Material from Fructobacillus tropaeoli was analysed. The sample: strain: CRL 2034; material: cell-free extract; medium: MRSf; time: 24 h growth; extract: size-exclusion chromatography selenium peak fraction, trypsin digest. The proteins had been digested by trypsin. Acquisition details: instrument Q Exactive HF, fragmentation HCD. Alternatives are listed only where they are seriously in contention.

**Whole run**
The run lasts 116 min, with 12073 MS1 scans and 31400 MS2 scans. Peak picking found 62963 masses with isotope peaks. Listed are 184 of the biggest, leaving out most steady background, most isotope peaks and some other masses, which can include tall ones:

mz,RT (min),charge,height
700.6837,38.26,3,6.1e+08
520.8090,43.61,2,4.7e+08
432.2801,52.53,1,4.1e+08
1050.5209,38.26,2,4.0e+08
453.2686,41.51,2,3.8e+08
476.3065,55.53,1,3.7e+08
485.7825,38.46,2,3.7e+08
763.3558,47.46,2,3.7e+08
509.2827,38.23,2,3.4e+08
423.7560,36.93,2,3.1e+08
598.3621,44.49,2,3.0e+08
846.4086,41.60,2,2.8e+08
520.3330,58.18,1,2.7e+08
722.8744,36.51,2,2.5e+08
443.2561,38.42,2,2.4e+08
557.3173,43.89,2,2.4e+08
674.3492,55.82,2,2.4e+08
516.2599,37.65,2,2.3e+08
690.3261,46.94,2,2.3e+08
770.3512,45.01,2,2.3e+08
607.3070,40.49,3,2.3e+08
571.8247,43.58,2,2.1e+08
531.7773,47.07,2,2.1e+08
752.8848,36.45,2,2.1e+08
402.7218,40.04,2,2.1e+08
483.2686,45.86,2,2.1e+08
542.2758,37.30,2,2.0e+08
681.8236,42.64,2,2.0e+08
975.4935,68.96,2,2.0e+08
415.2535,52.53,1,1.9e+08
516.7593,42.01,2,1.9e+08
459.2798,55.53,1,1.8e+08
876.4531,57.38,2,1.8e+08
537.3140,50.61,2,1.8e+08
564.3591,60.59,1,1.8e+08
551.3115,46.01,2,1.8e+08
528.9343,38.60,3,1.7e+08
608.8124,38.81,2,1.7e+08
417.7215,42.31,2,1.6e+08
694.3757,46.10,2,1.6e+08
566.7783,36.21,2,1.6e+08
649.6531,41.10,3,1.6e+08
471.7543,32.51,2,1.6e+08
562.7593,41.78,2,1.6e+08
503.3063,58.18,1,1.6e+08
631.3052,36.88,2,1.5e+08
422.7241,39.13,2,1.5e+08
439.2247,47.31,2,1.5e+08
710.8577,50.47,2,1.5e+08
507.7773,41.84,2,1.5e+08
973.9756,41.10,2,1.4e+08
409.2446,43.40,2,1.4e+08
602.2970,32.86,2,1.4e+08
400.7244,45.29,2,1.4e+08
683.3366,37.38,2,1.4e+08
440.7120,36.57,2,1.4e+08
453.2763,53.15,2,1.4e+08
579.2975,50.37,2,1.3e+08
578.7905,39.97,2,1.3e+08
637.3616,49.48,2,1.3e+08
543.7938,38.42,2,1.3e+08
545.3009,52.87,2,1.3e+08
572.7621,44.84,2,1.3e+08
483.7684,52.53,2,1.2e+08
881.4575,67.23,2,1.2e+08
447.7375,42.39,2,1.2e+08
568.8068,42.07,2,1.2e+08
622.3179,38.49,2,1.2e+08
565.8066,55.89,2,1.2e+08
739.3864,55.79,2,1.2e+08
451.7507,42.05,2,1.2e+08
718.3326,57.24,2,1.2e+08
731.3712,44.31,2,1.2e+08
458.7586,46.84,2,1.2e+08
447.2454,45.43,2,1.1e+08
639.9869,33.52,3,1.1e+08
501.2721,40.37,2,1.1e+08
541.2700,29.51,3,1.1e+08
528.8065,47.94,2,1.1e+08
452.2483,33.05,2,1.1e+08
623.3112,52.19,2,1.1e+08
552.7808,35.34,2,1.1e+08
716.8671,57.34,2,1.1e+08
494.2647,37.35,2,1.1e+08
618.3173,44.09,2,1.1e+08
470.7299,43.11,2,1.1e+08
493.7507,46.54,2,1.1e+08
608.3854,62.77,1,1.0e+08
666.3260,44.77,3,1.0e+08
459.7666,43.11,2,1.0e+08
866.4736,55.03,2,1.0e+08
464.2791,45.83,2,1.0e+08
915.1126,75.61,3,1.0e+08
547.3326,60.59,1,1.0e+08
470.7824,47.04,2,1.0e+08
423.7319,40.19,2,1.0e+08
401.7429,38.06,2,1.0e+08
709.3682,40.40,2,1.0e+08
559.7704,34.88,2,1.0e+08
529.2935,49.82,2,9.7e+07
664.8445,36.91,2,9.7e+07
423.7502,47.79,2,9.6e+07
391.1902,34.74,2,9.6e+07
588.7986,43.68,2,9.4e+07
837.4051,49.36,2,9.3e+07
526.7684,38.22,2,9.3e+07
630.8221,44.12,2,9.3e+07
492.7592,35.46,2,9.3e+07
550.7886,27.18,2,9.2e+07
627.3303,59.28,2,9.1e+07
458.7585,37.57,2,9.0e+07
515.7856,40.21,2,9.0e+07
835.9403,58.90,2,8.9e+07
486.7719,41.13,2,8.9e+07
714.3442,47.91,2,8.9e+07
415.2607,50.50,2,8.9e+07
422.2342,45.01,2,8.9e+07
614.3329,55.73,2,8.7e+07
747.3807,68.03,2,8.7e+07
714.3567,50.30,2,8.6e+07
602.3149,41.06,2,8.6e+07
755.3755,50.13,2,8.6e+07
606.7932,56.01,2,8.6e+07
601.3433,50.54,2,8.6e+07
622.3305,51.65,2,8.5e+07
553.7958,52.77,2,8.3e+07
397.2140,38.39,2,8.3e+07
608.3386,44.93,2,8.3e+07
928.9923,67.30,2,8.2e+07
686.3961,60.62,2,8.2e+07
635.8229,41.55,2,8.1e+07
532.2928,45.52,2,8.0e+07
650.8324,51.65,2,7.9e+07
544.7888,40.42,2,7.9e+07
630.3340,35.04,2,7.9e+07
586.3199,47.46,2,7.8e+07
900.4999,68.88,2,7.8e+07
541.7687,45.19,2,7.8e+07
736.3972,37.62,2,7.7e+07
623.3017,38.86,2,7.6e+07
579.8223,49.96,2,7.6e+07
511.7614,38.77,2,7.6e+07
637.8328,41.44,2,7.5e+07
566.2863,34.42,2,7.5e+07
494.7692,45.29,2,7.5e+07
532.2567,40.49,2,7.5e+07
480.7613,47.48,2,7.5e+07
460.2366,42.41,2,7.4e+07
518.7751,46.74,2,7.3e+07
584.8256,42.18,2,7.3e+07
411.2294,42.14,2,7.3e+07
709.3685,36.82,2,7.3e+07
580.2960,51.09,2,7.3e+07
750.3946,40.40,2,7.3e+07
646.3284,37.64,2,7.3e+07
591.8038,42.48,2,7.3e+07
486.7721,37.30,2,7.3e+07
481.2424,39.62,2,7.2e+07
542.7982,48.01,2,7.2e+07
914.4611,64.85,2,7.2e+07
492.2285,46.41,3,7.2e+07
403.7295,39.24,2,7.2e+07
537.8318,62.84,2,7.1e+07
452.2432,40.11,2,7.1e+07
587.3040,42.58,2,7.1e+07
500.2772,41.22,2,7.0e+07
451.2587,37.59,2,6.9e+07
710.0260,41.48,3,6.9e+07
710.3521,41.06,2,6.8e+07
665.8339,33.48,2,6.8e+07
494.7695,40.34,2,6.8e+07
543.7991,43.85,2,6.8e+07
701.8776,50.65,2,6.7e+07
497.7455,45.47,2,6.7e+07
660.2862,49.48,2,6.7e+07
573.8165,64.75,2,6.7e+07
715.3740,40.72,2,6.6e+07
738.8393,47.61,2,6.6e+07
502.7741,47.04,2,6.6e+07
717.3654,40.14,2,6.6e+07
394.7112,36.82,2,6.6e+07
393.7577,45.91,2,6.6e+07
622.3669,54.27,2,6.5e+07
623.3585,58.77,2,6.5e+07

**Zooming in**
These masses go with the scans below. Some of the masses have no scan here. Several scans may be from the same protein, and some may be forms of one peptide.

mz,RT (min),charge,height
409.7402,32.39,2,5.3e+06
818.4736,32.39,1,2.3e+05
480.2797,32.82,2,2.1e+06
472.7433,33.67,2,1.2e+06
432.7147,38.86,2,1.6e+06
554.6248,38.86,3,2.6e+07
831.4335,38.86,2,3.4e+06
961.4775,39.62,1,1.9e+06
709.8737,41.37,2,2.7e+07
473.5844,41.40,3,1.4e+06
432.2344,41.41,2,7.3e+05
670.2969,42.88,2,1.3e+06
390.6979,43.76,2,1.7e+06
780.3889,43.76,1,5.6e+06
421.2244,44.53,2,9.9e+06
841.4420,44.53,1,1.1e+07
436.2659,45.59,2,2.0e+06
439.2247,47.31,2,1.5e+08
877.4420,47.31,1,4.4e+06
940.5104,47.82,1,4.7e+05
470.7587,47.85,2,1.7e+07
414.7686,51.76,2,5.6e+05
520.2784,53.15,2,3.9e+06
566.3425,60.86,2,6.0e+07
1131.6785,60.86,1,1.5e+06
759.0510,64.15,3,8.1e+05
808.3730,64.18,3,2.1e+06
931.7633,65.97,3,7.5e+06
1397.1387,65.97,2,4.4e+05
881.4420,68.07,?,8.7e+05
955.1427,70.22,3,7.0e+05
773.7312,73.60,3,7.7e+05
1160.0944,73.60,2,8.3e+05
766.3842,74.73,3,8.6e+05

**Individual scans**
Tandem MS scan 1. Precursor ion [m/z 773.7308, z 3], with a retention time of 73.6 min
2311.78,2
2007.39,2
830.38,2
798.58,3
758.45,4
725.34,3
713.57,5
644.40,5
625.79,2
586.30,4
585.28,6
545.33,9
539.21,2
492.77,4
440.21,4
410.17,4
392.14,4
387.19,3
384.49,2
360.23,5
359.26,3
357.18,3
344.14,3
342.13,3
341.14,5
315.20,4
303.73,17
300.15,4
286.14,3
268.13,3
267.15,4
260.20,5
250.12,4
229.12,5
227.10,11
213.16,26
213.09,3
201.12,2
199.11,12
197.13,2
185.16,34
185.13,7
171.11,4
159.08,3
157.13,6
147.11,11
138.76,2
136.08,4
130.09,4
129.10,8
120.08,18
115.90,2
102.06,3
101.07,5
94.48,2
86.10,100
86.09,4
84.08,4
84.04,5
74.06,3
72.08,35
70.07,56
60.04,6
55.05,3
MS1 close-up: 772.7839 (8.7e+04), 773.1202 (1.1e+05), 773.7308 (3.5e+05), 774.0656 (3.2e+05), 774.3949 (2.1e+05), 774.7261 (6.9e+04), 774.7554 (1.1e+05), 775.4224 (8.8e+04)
Candidate sequences:
* VLFFDEPTSALDPENVGEVLK (0.90)
From: ATPase component (GlnQ) (R53137_KAKDMLNK_01481, A0ABM9N138)
Identified fragments: 60.04 is imm. S, 70.07 is imm. P, 72.08 is imm. V, 74.06 is y1^2, 84.04 is imm. E-H2O, 84.08 is imm. K-NH3, 86.10 is imm. L/I, 102.06 is imm. E, 120.08 is imm. F, 129.10 is y1-H2O, 130.09 is y1-NH3, 147.11 is y1, 157.13 is int. AL-CO, 159.08 is int. SA, 171.11 is int. PT-CO, 185.13 is int. AL, 185.16 is a2, 199.11 is int. PT, 201.12 is int. LD-CO, 213.09 is int. DP, 213.16 is b2, 227.10 is int. EP, 229.12 is int. LD, 260.20 is y2, 268.13 is int. PTS-H2O, 286.14 is int. PTS, 300.15 is int. ALD, 341.14 is int. PEN, 342.13 is int. DEP, 359.26 is y3, 360.23 is b3, 387.19 is int. SALD, 392.14 is int. FDE, 410.17 is int. FFD, 440.21 is int. PENV, 492.77 is y9^2, 539.21 is int. FFDE, 545.33 is y5, 644.40 is y6, 758.45 is y7

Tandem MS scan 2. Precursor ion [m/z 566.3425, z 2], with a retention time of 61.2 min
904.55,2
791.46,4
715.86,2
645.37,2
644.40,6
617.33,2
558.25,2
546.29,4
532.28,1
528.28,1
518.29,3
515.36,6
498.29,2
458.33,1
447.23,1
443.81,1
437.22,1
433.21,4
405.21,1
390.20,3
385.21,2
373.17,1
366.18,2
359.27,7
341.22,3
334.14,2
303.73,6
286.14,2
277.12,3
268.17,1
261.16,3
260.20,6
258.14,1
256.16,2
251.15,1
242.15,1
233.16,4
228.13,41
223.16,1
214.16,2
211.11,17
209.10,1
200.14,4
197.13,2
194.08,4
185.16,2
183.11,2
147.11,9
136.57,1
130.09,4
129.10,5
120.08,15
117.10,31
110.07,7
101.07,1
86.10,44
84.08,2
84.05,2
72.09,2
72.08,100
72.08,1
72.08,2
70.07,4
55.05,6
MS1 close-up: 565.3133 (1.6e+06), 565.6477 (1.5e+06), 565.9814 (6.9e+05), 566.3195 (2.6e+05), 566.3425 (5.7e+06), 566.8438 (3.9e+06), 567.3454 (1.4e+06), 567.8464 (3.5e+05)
Candidate sequences:
* VQLFEGVVIK (0.99)
From: Large ribosomal subunit protein bL19 (rplS, A0A3F3GX72)
Identified fragments: 72.08 is imm. V, 84.05 is imm. E-H2O, 84.08 is imm. K-NH3, 86.10 is imm. L/I, 101.07 is imm. Q, 120.08 is imm. F, 129.10 is y1-H2O, 130.09 is y1-NH3, 147.11 is y1, 200.14 is a2, 211.11 is b2-NH3, 214.16 is int. QL-CO, 228.13 is b2, 233.16 is int. LF-CO, 242.15 is int. QL, 256.16 is int. GVV, 260.20 is y2, 261.16 is int. LF, 277.12 is int. FE, 286.14 is int. EGV, 334.14 is int. FEG, 341.22 is b3, 359.27 is y3, 385.21 is int. EGVV, 433.21 is int. FEGV, 447.23 is int. LFEG, 458.33 is y4, 515.36 is y5, 617.33 is b5, 644.40 is y6, 904.55 is y8

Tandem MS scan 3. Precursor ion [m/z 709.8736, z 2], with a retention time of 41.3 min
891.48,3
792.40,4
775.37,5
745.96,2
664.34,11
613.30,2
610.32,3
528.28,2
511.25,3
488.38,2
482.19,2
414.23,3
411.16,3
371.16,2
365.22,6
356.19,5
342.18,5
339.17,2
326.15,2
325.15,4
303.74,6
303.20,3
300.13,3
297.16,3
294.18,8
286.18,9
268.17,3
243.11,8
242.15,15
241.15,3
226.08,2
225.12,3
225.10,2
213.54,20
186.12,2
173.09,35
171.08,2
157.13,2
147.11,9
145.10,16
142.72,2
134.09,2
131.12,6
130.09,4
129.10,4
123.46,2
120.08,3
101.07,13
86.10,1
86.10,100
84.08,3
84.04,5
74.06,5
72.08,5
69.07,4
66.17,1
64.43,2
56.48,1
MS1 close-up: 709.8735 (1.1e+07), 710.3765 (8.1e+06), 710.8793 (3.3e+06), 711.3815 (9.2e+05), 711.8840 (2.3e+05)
Candidate sequences:
* TAIQNVQGNQAFK (0.99)
From: DUF4811 domain-containing protein (FTRO_0070440, A0A3F3H0P0)
Identified fragments: 72.08 is imm. V, 74.06 is a1, 84.04 is imm. Q-NH3, 84.08 is imm. K-NH3, 86.10 is imm. L/I, 101.07 is imm. Q, 120.08 is imm. F, 129.10 is y1-H2O, 130.09 is y1-NH3, 145.10 is a2, 147.11 is y1, 173.09 is b2, 242.15 is int. IQ, 243.11 is int. QN, 268.17 is b3-H2O, 286.18 is b3, 294.18 is y2, 300.13 is int. QGN, 342.18 is int. QNV, 356.19 is int. IQN, 365.22 is y3, 414.23 is b4, 511.25 is b5-NH3, 528.28 is b5, 610.32 is b6-NH3, 664.34 is y6, 775.37 is y7-NH3, 792.40 is y7, 891.48 is y8

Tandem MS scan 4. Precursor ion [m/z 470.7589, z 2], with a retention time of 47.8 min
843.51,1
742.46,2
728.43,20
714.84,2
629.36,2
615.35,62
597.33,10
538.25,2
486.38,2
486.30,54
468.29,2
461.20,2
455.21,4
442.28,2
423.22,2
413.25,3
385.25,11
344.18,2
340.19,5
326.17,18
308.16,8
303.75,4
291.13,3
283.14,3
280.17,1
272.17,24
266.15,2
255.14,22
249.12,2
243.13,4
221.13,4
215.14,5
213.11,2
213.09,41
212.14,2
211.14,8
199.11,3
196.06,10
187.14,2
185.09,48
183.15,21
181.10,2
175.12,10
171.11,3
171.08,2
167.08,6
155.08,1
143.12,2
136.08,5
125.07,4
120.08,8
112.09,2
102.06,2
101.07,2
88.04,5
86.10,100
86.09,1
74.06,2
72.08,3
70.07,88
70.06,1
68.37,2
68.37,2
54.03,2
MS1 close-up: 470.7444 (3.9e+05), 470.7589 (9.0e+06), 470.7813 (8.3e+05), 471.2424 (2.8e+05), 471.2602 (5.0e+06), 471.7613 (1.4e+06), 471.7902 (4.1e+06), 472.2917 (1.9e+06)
Candidate sequences:
* DPLETIPR (0.99)
From: L-asparagine transporter or related permease (AnsP) (R53137_KAKDMLNK_00073, A0ABN9YI93)
Identified fragments: 70.07 is imm. P, 74.06 is imm. T, 86.10 is imm. L/I, 88.04 is a1, 102.06 is imm. E, 112.09 is imm. R-NH3, 175.12 is y1, 183.15 is int. PL-CO, 185.09 is a2, 187.14 is int. TI-CO, 211.14 is int. PL, 213.09 is b2, 215.14 is int. TI, 243.13 is int. LE, 255.14 is y2-NH3, 272.17 is y2, 308.16 is b3-H2O, 326.17 is b3, 340.19 is int. PLE, 344.18 is int. LET, 385.25 is y3, 413.25 is y7^2, 455.21 is b4, 468.29 is y4-H2O, 486.30 is y4, 538.25 is b5-H2O, 597.33 is y5-H2O, 615.35 is y5, 728.43 is y6

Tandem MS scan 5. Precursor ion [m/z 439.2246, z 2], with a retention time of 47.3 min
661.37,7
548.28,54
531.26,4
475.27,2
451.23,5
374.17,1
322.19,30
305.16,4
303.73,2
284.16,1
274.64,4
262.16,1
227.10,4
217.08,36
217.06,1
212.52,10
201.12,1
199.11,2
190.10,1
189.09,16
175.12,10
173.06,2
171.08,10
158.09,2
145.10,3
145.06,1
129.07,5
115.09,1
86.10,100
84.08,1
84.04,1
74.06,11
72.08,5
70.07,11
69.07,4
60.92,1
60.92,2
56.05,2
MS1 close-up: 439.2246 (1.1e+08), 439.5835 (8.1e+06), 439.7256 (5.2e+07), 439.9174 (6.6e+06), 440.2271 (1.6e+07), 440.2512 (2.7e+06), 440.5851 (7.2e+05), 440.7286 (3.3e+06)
Candidate sequences:
* TDIPEFR (0.99)
From: Large ribosomal subunit protein bL19 (rplS, A0A3F3GX72)
Identified fragments: 70.07 is imm. P, 74.06 is a1, 84.04 is imm. E-H2O, 86.10 is imm. L/I, 158.09 is y1-NH3, 175.12 is y1, 189.09 is a2, 199.11 is int. PE-CO, 217.08 is b2, 227.10 is int. PE, 274.64 is y4^2, 305.16 is y2-NH3, 322.19 is y2, 374.17 is int. PEF, 451.23 is y3, 531.26 is y4-NH3, 548.28 is y4, 661.37 is y5

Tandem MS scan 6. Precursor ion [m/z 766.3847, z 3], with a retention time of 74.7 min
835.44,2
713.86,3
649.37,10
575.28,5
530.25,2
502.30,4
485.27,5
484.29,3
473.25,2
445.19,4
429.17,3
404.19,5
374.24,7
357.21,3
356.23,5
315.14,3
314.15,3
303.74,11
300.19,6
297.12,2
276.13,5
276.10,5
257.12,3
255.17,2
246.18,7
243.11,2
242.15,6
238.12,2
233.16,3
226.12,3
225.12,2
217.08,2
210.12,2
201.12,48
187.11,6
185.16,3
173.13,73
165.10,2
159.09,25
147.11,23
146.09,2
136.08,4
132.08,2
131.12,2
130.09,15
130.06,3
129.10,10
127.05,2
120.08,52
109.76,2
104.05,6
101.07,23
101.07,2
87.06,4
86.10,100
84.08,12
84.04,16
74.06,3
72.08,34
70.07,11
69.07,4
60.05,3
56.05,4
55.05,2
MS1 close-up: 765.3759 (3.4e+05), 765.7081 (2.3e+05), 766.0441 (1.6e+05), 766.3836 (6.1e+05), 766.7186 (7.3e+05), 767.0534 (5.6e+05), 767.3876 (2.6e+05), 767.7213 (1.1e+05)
Candidate sequences:
* SIVSGMANQADFIQWFQQVK (0.90)
From: DUF4811 domain-containing protein (FTRO_0070440, A0A3F3H0P0)
Identified fragments: 60.05 is a1, 72.08 is imm. V, 74.06 is y1^2, 84.04 is imm. Q-NH3, 84.08 is imm. K-NH3, 86.10 is imm. L/I, 87.06 is imm. N, 101.07 is imm. Q, 104.05 is imm. M, 120.08 is imm. F, 129.10 is y1-H2O, 130.09 is y1-NH3, 147.11 is y1, 159.09 is imm. W, 173.13 is a2, 187.11 is int. VS, 201.12 is b2, 242.15 is int. IQ, 243.11 is int. NQ, 246.18 is y2, 257.12 is int. QQ, 276.10 is int. SGM, 276.13 is int. FQ, 300.19 is b3, 314.15 is int. ANQ, 356.23 is y3-H2O, 357.21 is y3-NH3, 374.24 is y3, 404.19 is int. FQQ, 429.17 is int. NQAD, 445.19 is int. MANQ, 484.29 is y4-H2O, 485.27 is y4-NH3, 502.30 is y4, 575.28 is b6, 649.37 is y5

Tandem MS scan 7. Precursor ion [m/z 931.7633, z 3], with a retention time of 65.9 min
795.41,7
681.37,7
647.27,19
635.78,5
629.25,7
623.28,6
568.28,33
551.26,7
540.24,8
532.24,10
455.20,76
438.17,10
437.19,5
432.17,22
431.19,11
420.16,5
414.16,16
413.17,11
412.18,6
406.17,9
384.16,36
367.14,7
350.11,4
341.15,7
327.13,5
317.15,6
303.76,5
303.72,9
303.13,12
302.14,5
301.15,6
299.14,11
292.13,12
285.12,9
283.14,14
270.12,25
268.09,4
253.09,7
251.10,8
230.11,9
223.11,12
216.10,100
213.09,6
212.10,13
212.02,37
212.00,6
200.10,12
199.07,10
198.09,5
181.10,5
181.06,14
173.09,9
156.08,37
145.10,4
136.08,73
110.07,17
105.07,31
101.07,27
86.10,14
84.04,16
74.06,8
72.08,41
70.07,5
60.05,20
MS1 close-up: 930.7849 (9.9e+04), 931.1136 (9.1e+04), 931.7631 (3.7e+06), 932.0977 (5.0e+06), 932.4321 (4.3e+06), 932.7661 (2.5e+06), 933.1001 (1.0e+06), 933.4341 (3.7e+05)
Candidate sequences:
* SQSQTDPDGAAQTAVSYYQNLLANNH (0.90)
From: DUF4811 domain-containing protein (FTRO_0070440, A0A3F3H0P0)
Identified fragments: 60.05 is a1, 70.07 is imm. P, 72.08 is imm. V, 74.06 is imm. T, 84.04 is imm. Q-NH3, 86.10 is imm. L/I, 101.07 is imm. Q, 110.07 is imm. H, 136.08 is imm. Y, 145.10 is int. TA-CO, 156.08 is y1, 173.09 is int. TA, 198.09 is b2-H2O, 199.07 is b2-NH3, 200.10 is int. AQ, 212.10 is int. QT-H2O, 213.09 is int. DP, 216.10 is b2, 223.11 is int. SY-CO, 230.11 is int. QT, 251.10 is int. SY, 253.09 is y2-NH3, 270.12 is y2, 283.14 is int. AQT-H2O, 285.12 is b3-H2O, 292.13 is int. YQ, 299.14 is int. YY-CO, 301.15 is int. AQT, 303.13 is b3, 317.15 is int. SQT, 327.13 is int. YY, 341.15 is int. PDGA, 367.14 is y3-NH3, 384.16 is y3, 406.17 is int. YQN, 412.18 is int. PDGAA, 413.17 is b4-H2O, 414.16 is b4-NH3, 431.19 is b4, 432.17 is int. SQTD, 437.19 is y4-H2O, 438.17 is y4-NH3, 455.20 is y4, 532.24 is b5, 540.24 is int. PDGAAQ, 551.26 is y5-NH3, 568.28 is y5, 629.25 is b6-H2O, 647.27 is b6, 681.37 is y6, 795.41 is y7

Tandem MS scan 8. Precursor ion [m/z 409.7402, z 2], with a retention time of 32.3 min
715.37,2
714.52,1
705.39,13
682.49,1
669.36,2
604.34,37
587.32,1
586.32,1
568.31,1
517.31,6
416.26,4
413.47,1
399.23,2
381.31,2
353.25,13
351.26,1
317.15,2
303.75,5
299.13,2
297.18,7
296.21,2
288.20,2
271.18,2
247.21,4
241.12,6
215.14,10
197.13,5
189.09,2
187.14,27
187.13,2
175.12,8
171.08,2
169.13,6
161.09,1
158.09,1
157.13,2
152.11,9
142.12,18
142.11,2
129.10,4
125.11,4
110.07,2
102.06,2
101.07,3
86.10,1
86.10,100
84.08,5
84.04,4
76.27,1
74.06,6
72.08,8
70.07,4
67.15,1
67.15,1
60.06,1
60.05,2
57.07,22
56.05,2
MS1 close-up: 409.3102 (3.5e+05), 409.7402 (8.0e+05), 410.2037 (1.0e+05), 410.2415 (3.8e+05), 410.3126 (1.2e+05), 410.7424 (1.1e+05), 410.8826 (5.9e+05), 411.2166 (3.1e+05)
Candidate sequences:
* LTSTQLR (0.99)
From: Large ribosomal subunit protein bL19 (rplS, A0A3F3GX72)
Identified fragments: 60.05 is imm. S, 74.06 is imm. T, 84.04 is imm. Q-NH3, 86.10 is imm. L/I, 101.07 is imm. Q, 158.09 is y1-NH3, 161.09 is int. TS-CO, 171.08 is int. TS-H2O, 175.12 is y1, 187.14 is a2, 189.09 is int. TS, 197.13 is b2-H2O, 215.14 is b2, 271.18 is y2-NH3, 288.20 is y2, 299.13 is int. STQ-H2O, 317.15 is int. STQ, 399.23 is y3-NH3, 416.26 is y3, 517.31 is y4, 586.32 is y5-H2O, 587.32 is y5-NH3, 604.34 is y5, 705.39 is y6

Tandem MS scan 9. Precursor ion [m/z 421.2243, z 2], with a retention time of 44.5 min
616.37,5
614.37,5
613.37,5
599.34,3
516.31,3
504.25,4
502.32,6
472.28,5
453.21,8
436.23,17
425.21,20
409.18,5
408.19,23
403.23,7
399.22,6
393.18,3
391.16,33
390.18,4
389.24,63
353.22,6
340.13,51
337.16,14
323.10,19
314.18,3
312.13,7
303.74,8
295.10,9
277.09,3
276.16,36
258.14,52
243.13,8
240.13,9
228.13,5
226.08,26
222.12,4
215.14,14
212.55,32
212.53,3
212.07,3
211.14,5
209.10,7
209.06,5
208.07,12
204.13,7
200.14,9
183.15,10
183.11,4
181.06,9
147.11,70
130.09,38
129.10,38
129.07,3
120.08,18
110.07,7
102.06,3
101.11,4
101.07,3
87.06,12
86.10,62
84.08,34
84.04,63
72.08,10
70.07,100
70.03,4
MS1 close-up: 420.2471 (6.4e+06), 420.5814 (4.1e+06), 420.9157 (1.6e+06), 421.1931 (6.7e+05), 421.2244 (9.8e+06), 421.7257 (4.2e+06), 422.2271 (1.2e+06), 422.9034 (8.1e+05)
Candidate sequences:
* [Gln->pyro-Glu]-QNNILEK (0.99)
From: Large ribosomal subunit protein bL19 (rplS, A0A3F3GX72)
Identified fragments: 84.04 is a1, 84.08 is imm. K-NH3, 86.10 is imm. L/I, 87.06 is imm. N, 101.07 is imm. Q, 101.11 is imm. K, 102.06 is imm. E, 129.10 is y1-H2O, 130.09 is y1-NH3, 147.11 is y1, 200.14 is int. NI-CO, 208.07 is b2-H2O, 209.06 is b2-NH3, 215.14 is int. LE-CO, 226.08 is b2, 228.13 is int. NI, 243.13 is int. LE, 258.14 is y2-H2O, 276.16 is y2, 312.13 is a3, 323.10 is b3-NH3, 340.13 is b3, 389.24 is y3, 425.21 is a4, 453.21 is b4, 502.32 is y4, 599.34 is y5-NH3, 616.37 is y5
Apparently also in the isolation window: AHQVPLPLAQGK (3+, m/z 420.25): 204.13 is y2, 209.10 is b2, 337.16 is b3, 403.23 is y4, 436.23 is b4, 516.31 is y5, 613.37 is y6

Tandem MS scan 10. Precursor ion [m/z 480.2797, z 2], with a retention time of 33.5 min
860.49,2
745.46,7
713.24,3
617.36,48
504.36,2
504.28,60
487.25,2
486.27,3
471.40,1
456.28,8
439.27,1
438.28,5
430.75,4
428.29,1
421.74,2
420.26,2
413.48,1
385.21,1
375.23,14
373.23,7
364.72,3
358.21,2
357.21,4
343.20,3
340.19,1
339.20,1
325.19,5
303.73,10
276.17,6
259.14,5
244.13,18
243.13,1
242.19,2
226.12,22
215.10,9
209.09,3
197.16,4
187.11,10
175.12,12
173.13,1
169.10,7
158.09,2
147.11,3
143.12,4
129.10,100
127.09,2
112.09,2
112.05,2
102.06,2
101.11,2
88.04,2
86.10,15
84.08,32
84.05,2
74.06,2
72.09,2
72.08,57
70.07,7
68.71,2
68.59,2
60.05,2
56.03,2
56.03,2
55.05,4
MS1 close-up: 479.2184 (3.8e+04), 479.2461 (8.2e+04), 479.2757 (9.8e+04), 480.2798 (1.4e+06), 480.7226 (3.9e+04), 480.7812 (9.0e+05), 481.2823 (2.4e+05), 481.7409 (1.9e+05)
Candidate sequences:
* VDKIEVTR (0.99)
From: Large ribosomal subunit protein bL19 (rplS, A0A3F3GX72)
Identified fragments: 72.08 is imm. V, 74.06 is imm. T, 84.05 is imm. E-H2O, 84.08 is imm. K-NH3, 86.10 is imm. L/I, 88.04 is imm. D, 101.11 is imm. K, 102.06 is imm. E, 112.09 is imm. R-NH3, 158.09 is y1-NH3, 175.12 is y1, 187.11 is a2, 215.10 is b2, 242.19 is int. KI, 243.13 is int. IE, 244.13 is y4-NH3^2, 259.14 is y2-NH3, 276.17 is y2, 325.19 is b3-H2O, 343.20 is b3, 357.21 is int. DKI, 358.21 is y3-NH3, 364.72 is y6-NH3^2, 373.23 is y6^2, 375.23 is y3, 421.74 is y7-H2O^2, 430.75 is y7^2, 438.28 is b4-H2O, 456.28 is b4, 486.27 is y4-H2O, 487.25 is y4-NH3, 504.28 is y4, 617.36 is y5, 745.46 is y6, 860.49 is y7

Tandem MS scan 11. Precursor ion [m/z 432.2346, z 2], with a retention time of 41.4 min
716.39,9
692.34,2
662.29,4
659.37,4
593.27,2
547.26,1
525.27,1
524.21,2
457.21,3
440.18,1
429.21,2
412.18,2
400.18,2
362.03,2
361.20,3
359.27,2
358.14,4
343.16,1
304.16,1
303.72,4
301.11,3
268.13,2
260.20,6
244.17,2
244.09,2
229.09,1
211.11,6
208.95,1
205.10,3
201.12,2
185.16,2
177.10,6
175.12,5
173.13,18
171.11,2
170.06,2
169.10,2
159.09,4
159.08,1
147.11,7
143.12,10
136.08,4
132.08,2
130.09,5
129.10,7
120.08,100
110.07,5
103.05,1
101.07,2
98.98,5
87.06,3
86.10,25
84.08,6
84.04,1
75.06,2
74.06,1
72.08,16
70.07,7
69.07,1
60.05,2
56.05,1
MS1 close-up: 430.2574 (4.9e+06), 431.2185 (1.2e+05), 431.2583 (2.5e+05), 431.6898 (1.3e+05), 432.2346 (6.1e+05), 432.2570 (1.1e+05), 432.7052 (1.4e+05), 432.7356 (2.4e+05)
Candidate sequences:
* FGGNEVLK (0.65)
From: ATPase component (GlnQ) (R53137_KAKDMLNK_01481, A0ABM9N138), if the peptide is right
Identified fragments: 72.08 is imm. V, 84.04 is imm. E-H2O, 84.08 is imm. K-NH3, 86.10 is imm. L/I, 87.06 is imm. N, 120.08 is imm. F, 129.10 is y1-H2O, 130.09 is y1-NH3, 147.11 is y1, 177.10 is a2, 205.10 is b2, 229.09 is int. GGN, 244.09 is int. NE, 260.20 is y2, 301.11 is int. GNE, 343.16 is int. NEV, 358.14 is int. GGNE, 359.27 is y3, 400.18 is int. GNEV, 659.37 is y6, 716.39 is y7

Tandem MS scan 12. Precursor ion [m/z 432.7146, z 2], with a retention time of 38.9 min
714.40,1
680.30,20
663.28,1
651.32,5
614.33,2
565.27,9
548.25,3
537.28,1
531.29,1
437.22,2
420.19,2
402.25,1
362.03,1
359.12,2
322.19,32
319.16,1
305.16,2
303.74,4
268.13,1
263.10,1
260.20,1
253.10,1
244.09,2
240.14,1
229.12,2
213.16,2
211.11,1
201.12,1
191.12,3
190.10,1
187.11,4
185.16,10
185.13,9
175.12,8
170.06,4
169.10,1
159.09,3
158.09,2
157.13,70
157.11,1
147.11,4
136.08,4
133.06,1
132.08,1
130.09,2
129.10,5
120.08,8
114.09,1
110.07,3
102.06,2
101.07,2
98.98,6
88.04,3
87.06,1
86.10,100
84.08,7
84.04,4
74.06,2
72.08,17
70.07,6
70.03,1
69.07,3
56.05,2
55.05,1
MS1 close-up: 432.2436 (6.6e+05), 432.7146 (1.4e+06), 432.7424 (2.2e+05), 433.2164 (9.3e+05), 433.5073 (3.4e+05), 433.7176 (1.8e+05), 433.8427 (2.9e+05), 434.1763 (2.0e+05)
Candidate sequences:
* AIDQDFR (0.99)
From: LacI/PurR family (PurR) (R53137_KAKDMLNK_01277, A0ABM9MZ28)
Identified fragments: 84.04 is imm. Q-NH3, 86.10 is imm. L/I, 88.04 is imm. D, 101.07 is imm. Q, 120.08 is imm. F, 157.13 is a2, 158.09 is y1-NH3, 175.12 is y1, 185.13 is b2, 201.12 is int. ID-CO, 229.12 is int. ID, 244.09 is int. DQ, 263.10 is int. DF, 305.16 is y2-NH3, 322.19 is y2, 359.12 is int. DQD, 420.19 is y3-NH3, 437.22 is y3, 565.27 is y4, 663.28 is y5-NH3, 680.30 is y5

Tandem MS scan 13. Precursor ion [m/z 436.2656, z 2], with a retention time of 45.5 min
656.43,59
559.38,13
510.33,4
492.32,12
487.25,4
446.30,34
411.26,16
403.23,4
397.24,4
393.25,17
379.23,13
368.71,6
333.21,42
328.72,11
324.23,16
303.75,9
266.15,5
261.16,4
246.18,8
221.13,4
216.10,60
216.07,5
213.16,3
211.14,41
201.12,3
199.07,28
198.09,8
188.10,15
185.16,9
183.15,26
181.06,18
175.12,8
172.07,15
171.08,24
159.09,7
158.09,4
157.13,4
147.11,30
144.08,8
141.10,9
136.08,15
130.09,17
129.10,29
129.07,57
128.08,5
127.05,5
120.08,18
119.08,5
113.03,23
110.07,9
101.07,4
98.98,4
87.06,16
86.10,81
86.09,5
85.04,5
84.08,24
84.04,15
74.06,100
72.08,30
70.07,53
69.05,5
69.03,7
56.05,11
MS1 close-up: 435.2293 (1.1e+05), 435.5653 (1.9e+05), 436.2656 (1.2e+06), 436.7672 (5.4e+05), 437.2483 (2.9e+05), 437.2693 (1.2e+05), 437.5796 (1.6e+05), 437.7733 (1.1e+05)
Candidate sequences:
* TNPLISVK (0.99)
From: ATPase component (GlnQ) (R53137_KAKDMLNK_01481, A0ABM9N138)
Identified fragments: 70.07 is imm. P, 72.08 is imm. V, 74.06 is a1, 84.08 is imm. K-NH3, 86.10 is imm. L/I, 87.06 is imm. N, 129.10 is y1-H2O, 130.09 is y1-NH3, 147.11 is y1, 183.15 is int. PL-CO, 188.10 is a2, 198.09 is b2-H2O, 199.07 is b2-NH3, 201.12 is int. IS, 211.14 is int. PL, 216.10 is b2, 246.18 is y2, 324.23 is int. PLI, 328.72 is y6^2, 333.21 is y3, 411.26 is int. PLIS, 446.30 is y4, 510.33 is int. PLISV, 559.38 is y5, 656.43 is y6

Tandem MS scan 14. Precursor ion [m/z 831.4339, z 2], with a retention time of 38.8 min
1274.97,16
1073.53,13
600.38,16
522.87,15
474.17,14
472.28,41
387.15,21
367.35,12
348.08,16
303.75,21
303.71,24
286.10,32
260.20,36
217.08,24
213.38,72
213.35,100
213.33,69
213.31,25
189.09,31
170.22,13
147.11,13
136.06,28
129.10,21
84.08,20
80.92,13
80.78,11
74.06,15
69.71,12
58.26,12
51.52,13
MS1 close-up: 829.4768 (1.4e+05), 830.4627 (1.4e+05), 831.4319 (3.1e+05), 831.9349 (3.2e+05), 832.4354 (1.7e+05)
Candidate sequences:
* DTSTSTTPTVAKPDLK (0.90)
From: DUF4811 domain-containing protein (FTRO_0070440, A0A3F3H0P0)
Identified fragments: 74.06 is imm. T, 84.08 is imm. K-NH3, 129.10 is y1-H2O, 147.11 is y1, 189.09 is a2, 217.08 is b2, 260.20 is y2, 286.10 is b3-H2O, 387.15 is b4-H2O, 472.28 is y4, 600.38 is y5

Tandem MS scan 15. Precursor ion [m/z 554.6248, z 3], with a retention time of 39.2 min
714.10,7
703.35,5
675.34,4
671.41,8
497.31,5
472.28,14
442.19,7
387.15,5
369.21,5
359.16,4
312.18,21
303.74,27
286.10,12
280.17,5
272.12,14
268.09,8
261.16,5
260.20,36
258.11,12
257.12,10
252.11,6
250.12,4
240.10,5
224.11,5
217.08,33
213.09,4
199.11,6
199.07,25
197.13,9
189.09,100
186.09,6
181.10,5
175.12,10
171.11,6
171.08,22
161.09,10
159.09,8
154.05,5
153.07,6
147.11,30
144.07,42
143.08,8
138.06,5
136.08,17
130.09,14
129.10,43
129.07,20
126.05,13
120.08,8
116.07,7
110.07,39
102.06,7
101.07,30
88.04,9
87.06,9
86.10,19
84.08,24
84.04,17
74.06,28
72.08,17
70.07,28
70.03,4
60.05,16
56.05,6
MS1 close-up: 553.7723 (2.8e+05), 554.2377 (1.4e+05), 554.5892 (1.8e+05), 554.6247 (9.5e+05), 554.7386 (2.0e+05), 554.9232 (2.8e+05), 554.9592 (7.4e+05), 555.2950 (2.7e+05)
The same neutral mass as scan 14, in a different charge state and at about the same time. Recurring here: scan 14's b2, y1, y2 and y4.
Candidate sequences:
* DTSTSTTPTVAKPDLK (0.90)
From: DUF4811 domain-containing protein (FTRO_0070440, A0A3F3H0P0)
Identified fragments: 60.05 is imm. S, 70.07 is imm. P, 72.08 is imm. V, 74.06 is y1^2, 84.08 is imm. K-NH3, 86.10 is imm. L/I, 88.04 is a1, 129.10 is y1-H2O, 130.09 is y1-NH3, 147.11 is y1, 189.09 is a2, 199.07 is b2-H2O, 217.08 is b2, 260.20 is y2, 286.10 is b3-H2O, 369.21 is int. PTVA, 387.15 is b4-H2O, 472.28 is y4, 497.31 is int. PTVAK, 671.41 is y6

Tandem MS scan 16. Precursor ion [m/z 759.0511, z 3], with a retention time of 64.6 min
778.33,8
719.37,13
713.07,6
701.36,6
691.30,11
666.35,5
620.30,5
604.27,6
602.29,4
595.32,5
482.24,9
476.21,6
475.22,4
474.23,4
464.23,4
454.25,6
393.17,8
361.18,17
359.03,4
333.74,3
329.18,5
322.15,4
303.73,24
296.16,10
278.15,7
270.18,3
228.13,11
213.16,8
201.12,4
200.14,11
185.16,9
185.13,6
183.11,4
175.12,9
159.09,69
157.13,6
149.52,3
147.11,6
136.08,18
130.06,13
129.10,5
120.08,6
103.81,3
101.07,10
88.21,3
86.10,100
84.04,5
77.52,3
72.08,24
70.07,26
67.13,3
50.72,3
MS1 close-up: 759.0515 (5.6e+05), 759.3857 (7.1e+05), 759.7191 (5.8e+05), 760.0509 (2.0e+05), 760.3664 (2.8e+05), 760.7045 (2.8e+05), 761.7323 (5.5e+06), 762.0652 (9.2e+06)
Candidate sequences:
* QVTYQVPPTWLALSSQDGER (0.99)
From: DUF4811 domain-containing protein (FTRO_0070440, A0A3F3H0P0)
Identified fragments: 70.07 is imm. P, 72.08 is imm. V, 84.04 is imm. E-H2O, 86.10 is imm. L/I, 101.07 is a1, 136.08 is imm. Y, 157.13 is int. LA-CO, 159.09 is imm. W, 175.12 is y1, 183.11 is int. VT-H2O, 185.13 is int. LA, 200.14 is a2, 201.12 is int. VT, 228.13 is b2, 278.15 is int. PPT-H2O, 296.16 is int. PPT, 329.18 is b3, 361.18 is y3, 393.17 is int. TYQ, 474.23 is b4-H2O, 475.22 is b4-NH3, 476.21 is y4, 482.24 is int. PPTW, 595.32 is int. PPTWL, 602.29 is b5-H2O, 604.27 is y5, 620.30 is b5, 691.30 is y6, 701.36 is b6-H2O, 719.37 is b6, 778.33 is y7

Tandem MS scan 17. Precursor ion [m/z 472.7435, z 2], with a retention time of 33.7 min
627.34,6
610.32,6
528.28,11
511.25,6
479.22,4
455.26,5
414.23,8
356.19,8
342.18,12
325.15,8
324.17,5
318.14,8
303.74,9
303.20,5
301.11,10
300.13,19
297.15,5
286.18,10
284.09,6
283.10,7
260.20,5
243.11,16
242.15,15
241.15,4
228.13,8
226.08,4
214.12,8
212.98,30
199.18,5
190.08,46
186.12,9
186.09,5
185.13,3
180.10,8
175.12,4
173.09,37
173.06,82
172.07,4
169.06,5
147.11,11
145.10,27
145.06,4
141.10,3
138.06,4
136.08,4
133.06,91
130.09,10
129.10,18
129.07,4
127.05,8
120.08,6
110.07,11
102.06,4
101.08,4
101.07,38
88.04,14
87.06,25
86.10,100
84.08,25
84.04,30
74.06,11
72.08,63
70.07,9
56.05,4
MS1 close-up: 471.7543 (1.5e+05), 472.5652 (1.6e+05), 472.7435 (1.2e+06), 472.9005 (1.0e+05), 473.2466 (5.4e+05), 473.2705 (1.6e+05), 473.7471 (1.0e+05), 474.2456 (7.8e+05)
Compared with scan 3, the neutral mass is about 474.26 Da lighter. The peaks in common include scan 3's b2, b3, b4 and b5. Moved by the same mass: that scan's y6 to 190.08 (y2 here), y7 to 318.14 (y3 here).
Candidate sequences:
* TAIQNVQGN (0.99)
From: DUF4811 domain-containing protein (FTRO_0070440, A0A3F3H0P0)
Identified fragments: 72.08 is imm. V, 74.06 is a1, 84.04 is imm. Q-NH3, 86.10 is imm. L/I, 87.06 is imm. N, 101.07 is imm. Q, 133.06 is y1, 145.10 is a2, 172.07 is y2-H2O, 173.06 is y2-NH3, 173.09 is b2, 185.13 is int. AI, 186.09 is int. QG, 186.12 is int. NV-CO, 190.08 is y2, 214.12 is int. NV, 228.13 is int. VQ, 242.15 is int. IQ, 243.11 is int. QN, 286.18 is b3, 300.13 is y3-H2O, 301.11 is y3-NH3, 318.14 is y3, 342.18 is int. QNV, 356.19 is int. IQN, 414.23 is b4, 455.26 is int. IQNV, 511.25 is b5-NH3, 528.28 is b5, 610.32 is b6-NH3, 627.34 is b6

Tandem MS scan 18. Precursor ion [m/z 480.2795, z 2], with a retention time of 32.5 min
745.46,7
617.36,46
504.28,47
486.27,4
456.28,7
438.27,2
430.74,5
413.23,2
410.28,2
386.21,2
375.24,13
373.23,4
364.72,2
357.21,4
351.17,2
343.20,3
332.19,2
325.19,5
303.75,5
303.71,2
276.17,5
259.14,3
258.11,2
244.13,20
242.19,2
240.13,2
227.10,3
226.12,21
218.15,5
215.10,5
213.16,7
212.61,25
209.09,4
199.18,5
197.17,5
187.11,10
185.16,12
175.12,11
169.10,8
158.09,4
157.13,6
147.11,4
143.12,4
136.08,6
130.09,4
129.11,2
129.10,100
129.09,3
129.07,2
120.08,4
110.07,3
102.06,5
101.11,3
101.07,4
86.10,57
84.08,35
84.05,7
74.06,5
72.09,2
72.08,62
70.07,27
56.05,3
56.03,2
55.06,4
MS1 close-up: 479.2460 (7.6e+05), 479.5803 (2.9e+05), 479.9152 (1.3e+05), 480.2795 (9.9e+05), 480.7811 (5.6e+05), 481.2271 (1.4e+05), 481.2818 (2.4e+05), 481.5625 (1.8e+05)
The same precursor as scan 10. Shared peaks include that scan's y1, y2, y3, y4, y5, y6, y6^2 and y7^2.
Candidate sequences:
* VDKIEVTR (0.99)
From: Large ribosomal subunit protein bL19 (rplS, A0A3F3GX72)
Identified fragments: 72.08 is imm. V, 74.06 is imm. T, 84.05 is imm. E-H2O, 84.08 is imm. K-NH3, 86.10 is imm. L/I, 101.11 is imm. K, 102.06 is imm. E, 129.11 is imm. R, 158.09 is y1-NH3, 175.12 is y1, 187.11 is a2, 215.10 is b2, 242.19 is int. KI, 244.13 is y4-NH3^2, 259.14 is y2-NH3, 276.17 is y2, 325.19 is b3-H2O, 343.20 is b3, 357.21 is int. DKI, 364.72 is y6-NH3^2, 373.23 is y6^2, 375.24 is y3, 430.74 is y7^2, 438.27 is b4-H2O, 456.28 is b4, 486.27 is y4-H2O, 504.28 is y4, 617.36 is y5, 745.46 is y6

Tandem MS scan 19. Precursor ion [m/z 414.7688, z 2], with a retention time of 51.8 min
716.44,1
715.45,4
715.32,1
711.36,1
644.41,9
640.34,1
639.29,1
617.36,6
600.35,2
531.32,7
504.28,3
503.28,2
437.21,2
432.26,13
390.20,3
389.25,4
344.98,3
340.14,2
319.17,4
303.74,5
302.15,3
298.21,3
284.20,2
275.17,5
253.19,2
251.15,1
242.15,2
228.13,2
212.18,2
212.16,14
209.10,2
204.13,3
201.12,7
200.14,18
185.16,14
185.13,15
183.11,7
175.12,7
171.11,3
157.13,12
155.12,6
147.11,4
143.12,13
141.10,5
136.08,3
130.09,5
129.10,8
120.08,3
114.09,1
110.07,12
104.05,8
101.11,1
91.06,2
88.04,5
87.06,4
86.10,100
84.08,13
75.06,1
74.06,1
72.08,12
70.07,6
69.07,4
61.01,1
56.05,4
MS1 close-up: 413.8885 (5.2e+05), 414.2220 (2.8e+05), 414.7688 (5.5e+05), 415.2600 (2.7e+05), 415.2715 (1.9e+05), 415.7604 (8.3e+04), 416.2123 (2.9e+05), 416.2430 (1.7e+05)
Candidate sequences:
* IALVLGSR (0.99)
From: LacI/PurR family (PurR) (R53137_KAKDMLNK_01277, A0ABM9MZ28)
Identified fragments: 72.08 is imm. V, 86.10 is imm. L/I, 143.12 is int. LG-CO, 157.13 is a2, 171.11 is int. LG, 175.12 is y1, 185.13 is b2, 284.20 is int. ALV, 298.21 is b3, 302.15 is y3-NH3, 319.17 is y3, 432.26 is y4, 531.32 is y5, 644.41 is y6, 715.45 is y7
Apparently also in the isolation window: NIGIMAHIDAGK (3+, m/z 413.89): 147.11 is y1, 204.13 is y2, 228.13 is b2, 275.17 is y3, 390.20 is y4, 503.28 is y5, 640.34 is y6

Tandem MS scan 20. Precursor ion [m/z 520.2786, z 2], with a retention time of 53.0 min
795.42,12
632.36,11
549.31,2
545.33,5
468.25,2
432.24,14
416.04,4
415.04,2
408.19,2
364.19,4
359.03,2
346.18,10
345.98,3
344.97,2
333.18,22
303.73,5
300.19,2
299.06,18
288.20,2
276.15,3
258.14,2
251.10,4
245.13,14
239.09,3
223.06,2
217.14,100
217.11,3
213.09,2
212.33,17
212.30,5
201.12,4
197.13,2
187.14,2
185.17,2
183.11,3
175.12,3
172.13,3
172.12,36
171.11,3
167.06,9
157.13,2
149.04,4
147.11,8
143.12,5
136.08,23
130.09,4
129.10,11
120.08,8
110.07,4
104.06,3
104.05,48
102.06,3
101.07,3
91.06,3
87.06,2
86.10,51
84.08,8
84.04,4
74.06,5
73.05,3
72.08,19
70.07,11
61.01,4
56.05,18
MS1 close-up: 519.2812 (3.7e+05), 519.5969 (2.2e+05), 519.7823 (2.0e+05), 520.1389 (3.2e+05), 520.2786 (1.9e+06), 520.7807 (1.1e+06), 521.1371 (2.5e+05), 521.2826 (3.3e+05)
Candidate sequences:
* MLYSLVGEK (0.99)
From: L-asparagine transporter or related permease (AnsP) (R53137_KAKDMLNK_00073, A0ABN9YI93)
Identified fragments: 72.08 is imm. V, 84.04 is imm. E-H2O, 84.08 is imm. K-NH3, 86.10 is imm. L/I, 102.06 is imm. E, 104.05 is imm. M, 129.10 is y1-H2O, 130.09 is y1-NH3, 136.08 is imm. Y, 147.11 is y1, 183.11 is int. SL-H2O, 201.12 is int. SL, 217.14 is a2, 245.13 is b2, 251.10 is int. YS, 258.14 is y2-H2O, 276.15 is y2, 300.19 is int. SLV, 333.18 is y3, 346.18 is int. LYS-H2O, 364.19 is int. LYS, 408.19 is b3, 432.24 is y4, 545.33 is y5, 632.36 is y6, 795.42 is y7

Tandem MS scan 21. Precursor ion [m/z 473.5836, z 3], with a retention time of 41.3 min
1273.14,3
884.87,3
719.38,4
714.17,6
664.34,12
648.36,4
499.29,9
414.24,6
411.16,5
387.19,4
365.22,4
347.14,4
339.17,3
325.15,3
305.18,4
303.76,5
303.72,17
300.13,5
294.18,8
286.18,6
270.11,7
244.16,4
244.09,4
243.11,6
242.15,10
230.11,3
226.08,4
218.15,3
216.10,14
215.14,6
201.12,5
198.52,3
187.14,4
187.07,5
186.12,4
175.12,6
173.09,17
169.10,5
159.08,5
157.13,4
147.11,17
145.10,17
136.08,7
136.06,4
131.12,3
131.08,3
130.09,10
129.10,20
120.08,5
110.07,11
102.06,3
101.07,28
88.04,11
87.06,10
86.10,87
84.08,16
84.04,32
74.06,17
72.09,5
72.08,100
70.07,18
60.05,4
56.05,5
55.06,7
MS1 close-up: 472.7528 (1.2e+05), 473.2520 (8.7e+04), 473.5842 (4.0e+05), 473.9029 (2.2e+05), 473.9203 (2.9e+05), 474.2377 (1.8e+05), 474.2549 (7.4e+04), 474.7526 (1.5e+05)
Same neutral mass as scan 3, at another charge and at about the same time. Recurring here: that scan's b2, b3, b4, y1, y2, y3 and y6.
Candidate sequences:
* TAIQNVQGNQAFK (0.99)
From: DUF4811 domain-containing protein (FTRO_0070440, A0A3F3H0P0)
Identified fragments: 72.08 is imm. V, 74.06 is y1^2, 84.04 is imm. Q-NH3, 84.08 is imm. K-NH3, 86.10 is imm. L/I, 87.06 is imm. N, 101.07 is imm. Q, 120.08 is imm. F, 129.10 is y1-H2O, 130.09 is y1-NH3, 145.10 is a2, 147.11 is y1, 173.09 is b2, 242.15 is int. IQ, 243.11 is int. QN, 286.18 is b3, 294.18 is y2, 300.13 is int. QGN, 365.22 is y3, 414.24 is b4, 664.34 is y6

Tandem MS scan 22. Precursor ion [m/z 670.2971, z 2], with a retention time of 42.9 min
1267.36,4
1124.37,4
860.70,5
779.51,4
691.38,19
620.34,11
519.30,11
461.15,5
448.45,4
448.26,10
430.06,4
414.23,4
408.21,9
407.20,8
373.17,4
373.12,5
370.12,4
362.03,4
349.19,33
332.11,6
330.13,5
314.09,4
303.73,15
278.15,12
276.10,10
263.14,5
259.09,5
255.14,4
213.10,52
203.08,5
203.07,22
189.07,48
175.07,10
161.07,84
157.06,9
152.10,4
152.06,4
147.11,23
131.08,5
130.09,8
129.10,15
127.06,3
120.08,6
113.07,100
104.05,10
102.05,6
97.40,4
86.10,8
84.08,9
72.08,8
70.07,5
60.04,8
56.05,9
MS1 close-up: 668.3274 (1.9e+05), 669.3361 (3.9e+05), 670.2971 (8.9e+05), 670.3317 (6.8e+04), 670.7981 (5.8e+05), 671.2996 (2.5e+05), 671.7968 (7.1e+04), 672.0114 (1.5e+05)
Candidate sequences:
* GMSDEEATAVAMK (0.99)
From: ATPase component (GlnQ) (R53137_KAKDMLNK_01481, A0ABM9N138)
Identified fragments: 60.04 is imm. S, 72.08 is imm. V, 84.08 is imm. K-NH3, 102.05 is imm. E, 104.05 is imm. M, 129.10 is y1-H2O, 130.09 is y1-NH3, 147.11 is y1, 161.07 is a2, 175.07 is int. SD-CO, 189.07 is b2, 203.07 is int. SD, 203.08 is int. AM, 259.09 is int. EE, 276.10 is b3, 278.15 is y2, 330.13 is int. EEA, 332.11 is int. SDE, 349.19 is y3, 373.12 is b4-H2O, 373.17 is int. EATA, 448.26 is y4, 461.15 is int. SDEE, 519.30 is y5, 620.34 is y6, 691.38 is y7

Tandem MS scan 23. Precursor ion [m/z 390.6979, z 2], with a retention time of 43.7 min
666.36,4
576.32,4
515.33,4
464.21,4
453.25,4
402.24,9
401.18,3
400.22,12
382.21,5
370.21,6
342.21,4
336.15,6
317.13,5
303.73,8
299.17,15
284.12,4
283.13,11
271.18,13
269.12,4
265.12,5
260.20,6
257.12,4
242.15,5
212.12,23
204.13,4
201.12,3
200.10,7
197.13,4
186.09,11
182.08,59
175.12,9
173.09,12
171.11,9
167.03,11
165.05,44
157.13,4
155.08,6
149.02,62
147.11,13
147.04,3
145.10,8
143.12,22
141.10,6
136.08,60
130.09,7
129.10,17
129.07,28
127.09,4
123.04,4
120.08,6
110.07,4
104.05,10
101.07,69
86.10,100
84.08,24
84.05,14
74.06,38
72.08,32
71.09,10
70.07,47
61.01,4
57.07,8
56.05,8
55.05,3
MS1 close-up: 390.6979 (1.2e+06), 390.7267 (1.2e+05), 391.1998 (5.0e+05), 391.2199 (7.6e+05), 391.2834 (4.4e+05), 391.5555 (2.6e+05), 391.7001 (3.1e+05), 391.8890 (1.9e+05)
Candidate sequences:
* GAGIQATY (0.95)
From: Large ribosomal subunit protein bL19 (rplS, A0A3F3GX72)
Identified fragments: 74.06 is imm. T, 84.05 is imm. Q-NH3, 86.10 is imm. L/I, 101.07 is a2, 129.07 is b2, 136.08 is imm. Y, 182.08 is y1, 186.09 is b3, 242.15 is int. AGI, 265.12 is y2-H2O, 271.18 is a4, 283.13 is y2, 299.17 is b4, 336.15 is y3-H2O, 370.21 is int. AGIQ, 464.21 is y4-H2O

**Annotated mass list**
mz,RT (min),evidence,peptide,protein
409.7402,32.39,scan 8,LTSTQLR,rplS
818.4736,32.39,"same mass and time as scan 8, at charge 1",LTSTQLR,rplS
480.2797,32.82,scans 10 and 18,VDKIEVTR,rplS
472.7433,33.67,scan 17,TAIQNVQGN,DUF4811 domain-containing protein (A0A3F3H0P0)
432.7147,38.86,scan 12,AIDQDFR,LacI/PurR family (PurR) (A0ABM9MZ28)
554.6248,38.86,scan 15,DTSTSTTPTVAKPDLK,DUF4811 domain-containing protein (A0A3F3H0P0)
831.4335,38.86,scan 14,DTSTSTTPTVAKPDLK,DUF4811 domain-containing protein (A0A3F3H0P0)
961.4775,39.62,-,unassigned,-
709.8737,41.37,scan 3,TAIQNVQGNQAFK,DUF4811 domain-containing protein (A0A3F3H0P0)
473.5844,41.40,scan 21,TAIQNVQGNQAFK,DUF4811 domain-containing protein (A0A3F3H0P0)
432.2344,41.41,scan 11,FGGNEVLK (uncertain),"ATPase component (GlnQ) (A0ABM9N138), if the peptide is right"
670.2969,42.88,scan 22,GMSDEEATAVAMK,ATPase component (GlnQ) (A0ABM9N138)
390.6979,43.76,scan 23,GAGIQATY,rplS
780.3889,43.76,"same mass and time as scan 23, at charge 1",GAGIQATY,rplS
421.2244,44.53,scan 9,[Gln->pyro-Glu]-QNNILEK,rplS
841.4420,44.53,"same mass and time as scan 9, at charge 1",[Gln->pyro-Glu]-QNNILEK,rplS
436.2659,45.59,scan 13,TNPLISVK,ATPase component (GlnQ) (A0ABM9N138)
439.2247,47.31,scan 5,TDIPEFR,rplS
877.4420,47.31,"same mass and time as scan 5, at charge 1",TDIPEFR,rplS
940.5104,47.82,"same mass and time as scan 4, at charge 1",DPLETIPR,L-asparagine transporter or related permease (AnsP) (A0ABN9YI93)
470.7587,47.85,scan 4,DPLETIPR,L-asparagine transporter or related permease (AnsP) (A0ABN9YI93)
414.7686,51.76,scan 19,IALVLGSR,LacI/PurR family (PurR) (A0ABM9MZ28)
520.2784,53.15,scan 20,MLYSLVGEK,L-asparagine transporter or related permease (AnsP) (A0ABN9YI93)
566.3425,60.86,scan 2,VQLFEGVVIK,rplS
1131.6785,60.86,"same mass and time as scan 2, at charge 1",VQLFEGVVIK,rplS
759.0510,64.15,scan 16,QVTYQVPPTWLALSSQDGER,DUF4811 domain-containing protein (A0A3F3H0P0)
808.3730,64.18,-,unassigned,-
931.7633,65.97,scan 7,SQSQTDPDGAAQTAVSYYQNLLANNH,DUF4811 domain-containing protein (A0A3F3H0P0)
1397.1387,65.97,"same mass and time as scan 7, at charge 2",SQSQTDPDGAAQTAVSYYQNLLANNH,DUF4811 domain-containing protein (A0A3F3H0P0)
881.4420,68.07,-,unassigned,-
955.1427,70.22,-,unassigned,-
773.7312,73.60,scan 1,VLFFDEPTSALDPENVGEVLK,ATPase component (GlnQ) (A0ABM9N138)
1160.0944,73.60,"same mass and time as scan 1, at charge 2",VLFFDEPTSALDPENVGEVLK,ATPase component (GlnQ) (A0ABM9N138)
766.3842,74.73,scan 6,SIVSGMANQADFIQWFQQVK,DUF4811 domain-containing protein (A0A3F3H0P0)

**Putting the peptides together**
- Scans 1, 13 and 22: 3 peptides of ATPase component (GlnQ) (R53137_KAKDMLNK_01481, A0ABM9N138). These scans cover residues 2-9, 112-124 and 162-182 of its 247 residues. Scan 11 may belong here too.
- Scans 2, 5, 8, 9, 10, 18 and 23: 6 peptides of Large ribosomal subunit protein bL19 (rplS, A0A3F3GX72). These scans cover residues 3-23, 42-51, 54-61 and 83-90 of its 120 residues.
- Scans 3, 6, 7, 14, 15, 16, 17 and 21: 6 peptides of DUF4811 domain-containing protein (FTRO_0070440, A0A3F3H0P0). These scans cover residues 95-110, 113-125, 156-175 and 178-223 of its 223 residues.
- Scans 4 and 20: 2 peptides of L-asparagine transporter or related permease (AnsP) (R53137_KAKDMLNK_00073, A0ABN9YI93). These scans cover residues 227-234 and 308-316 of its 445 residues.
- Scans 12 and 19: 2 peptides of LacI/PurR family (PurR) (R53137_KAKDMLNK_01277, A0ABM9MZ28). These scans cover residues 185-192 and 195-201 of its 337 residues.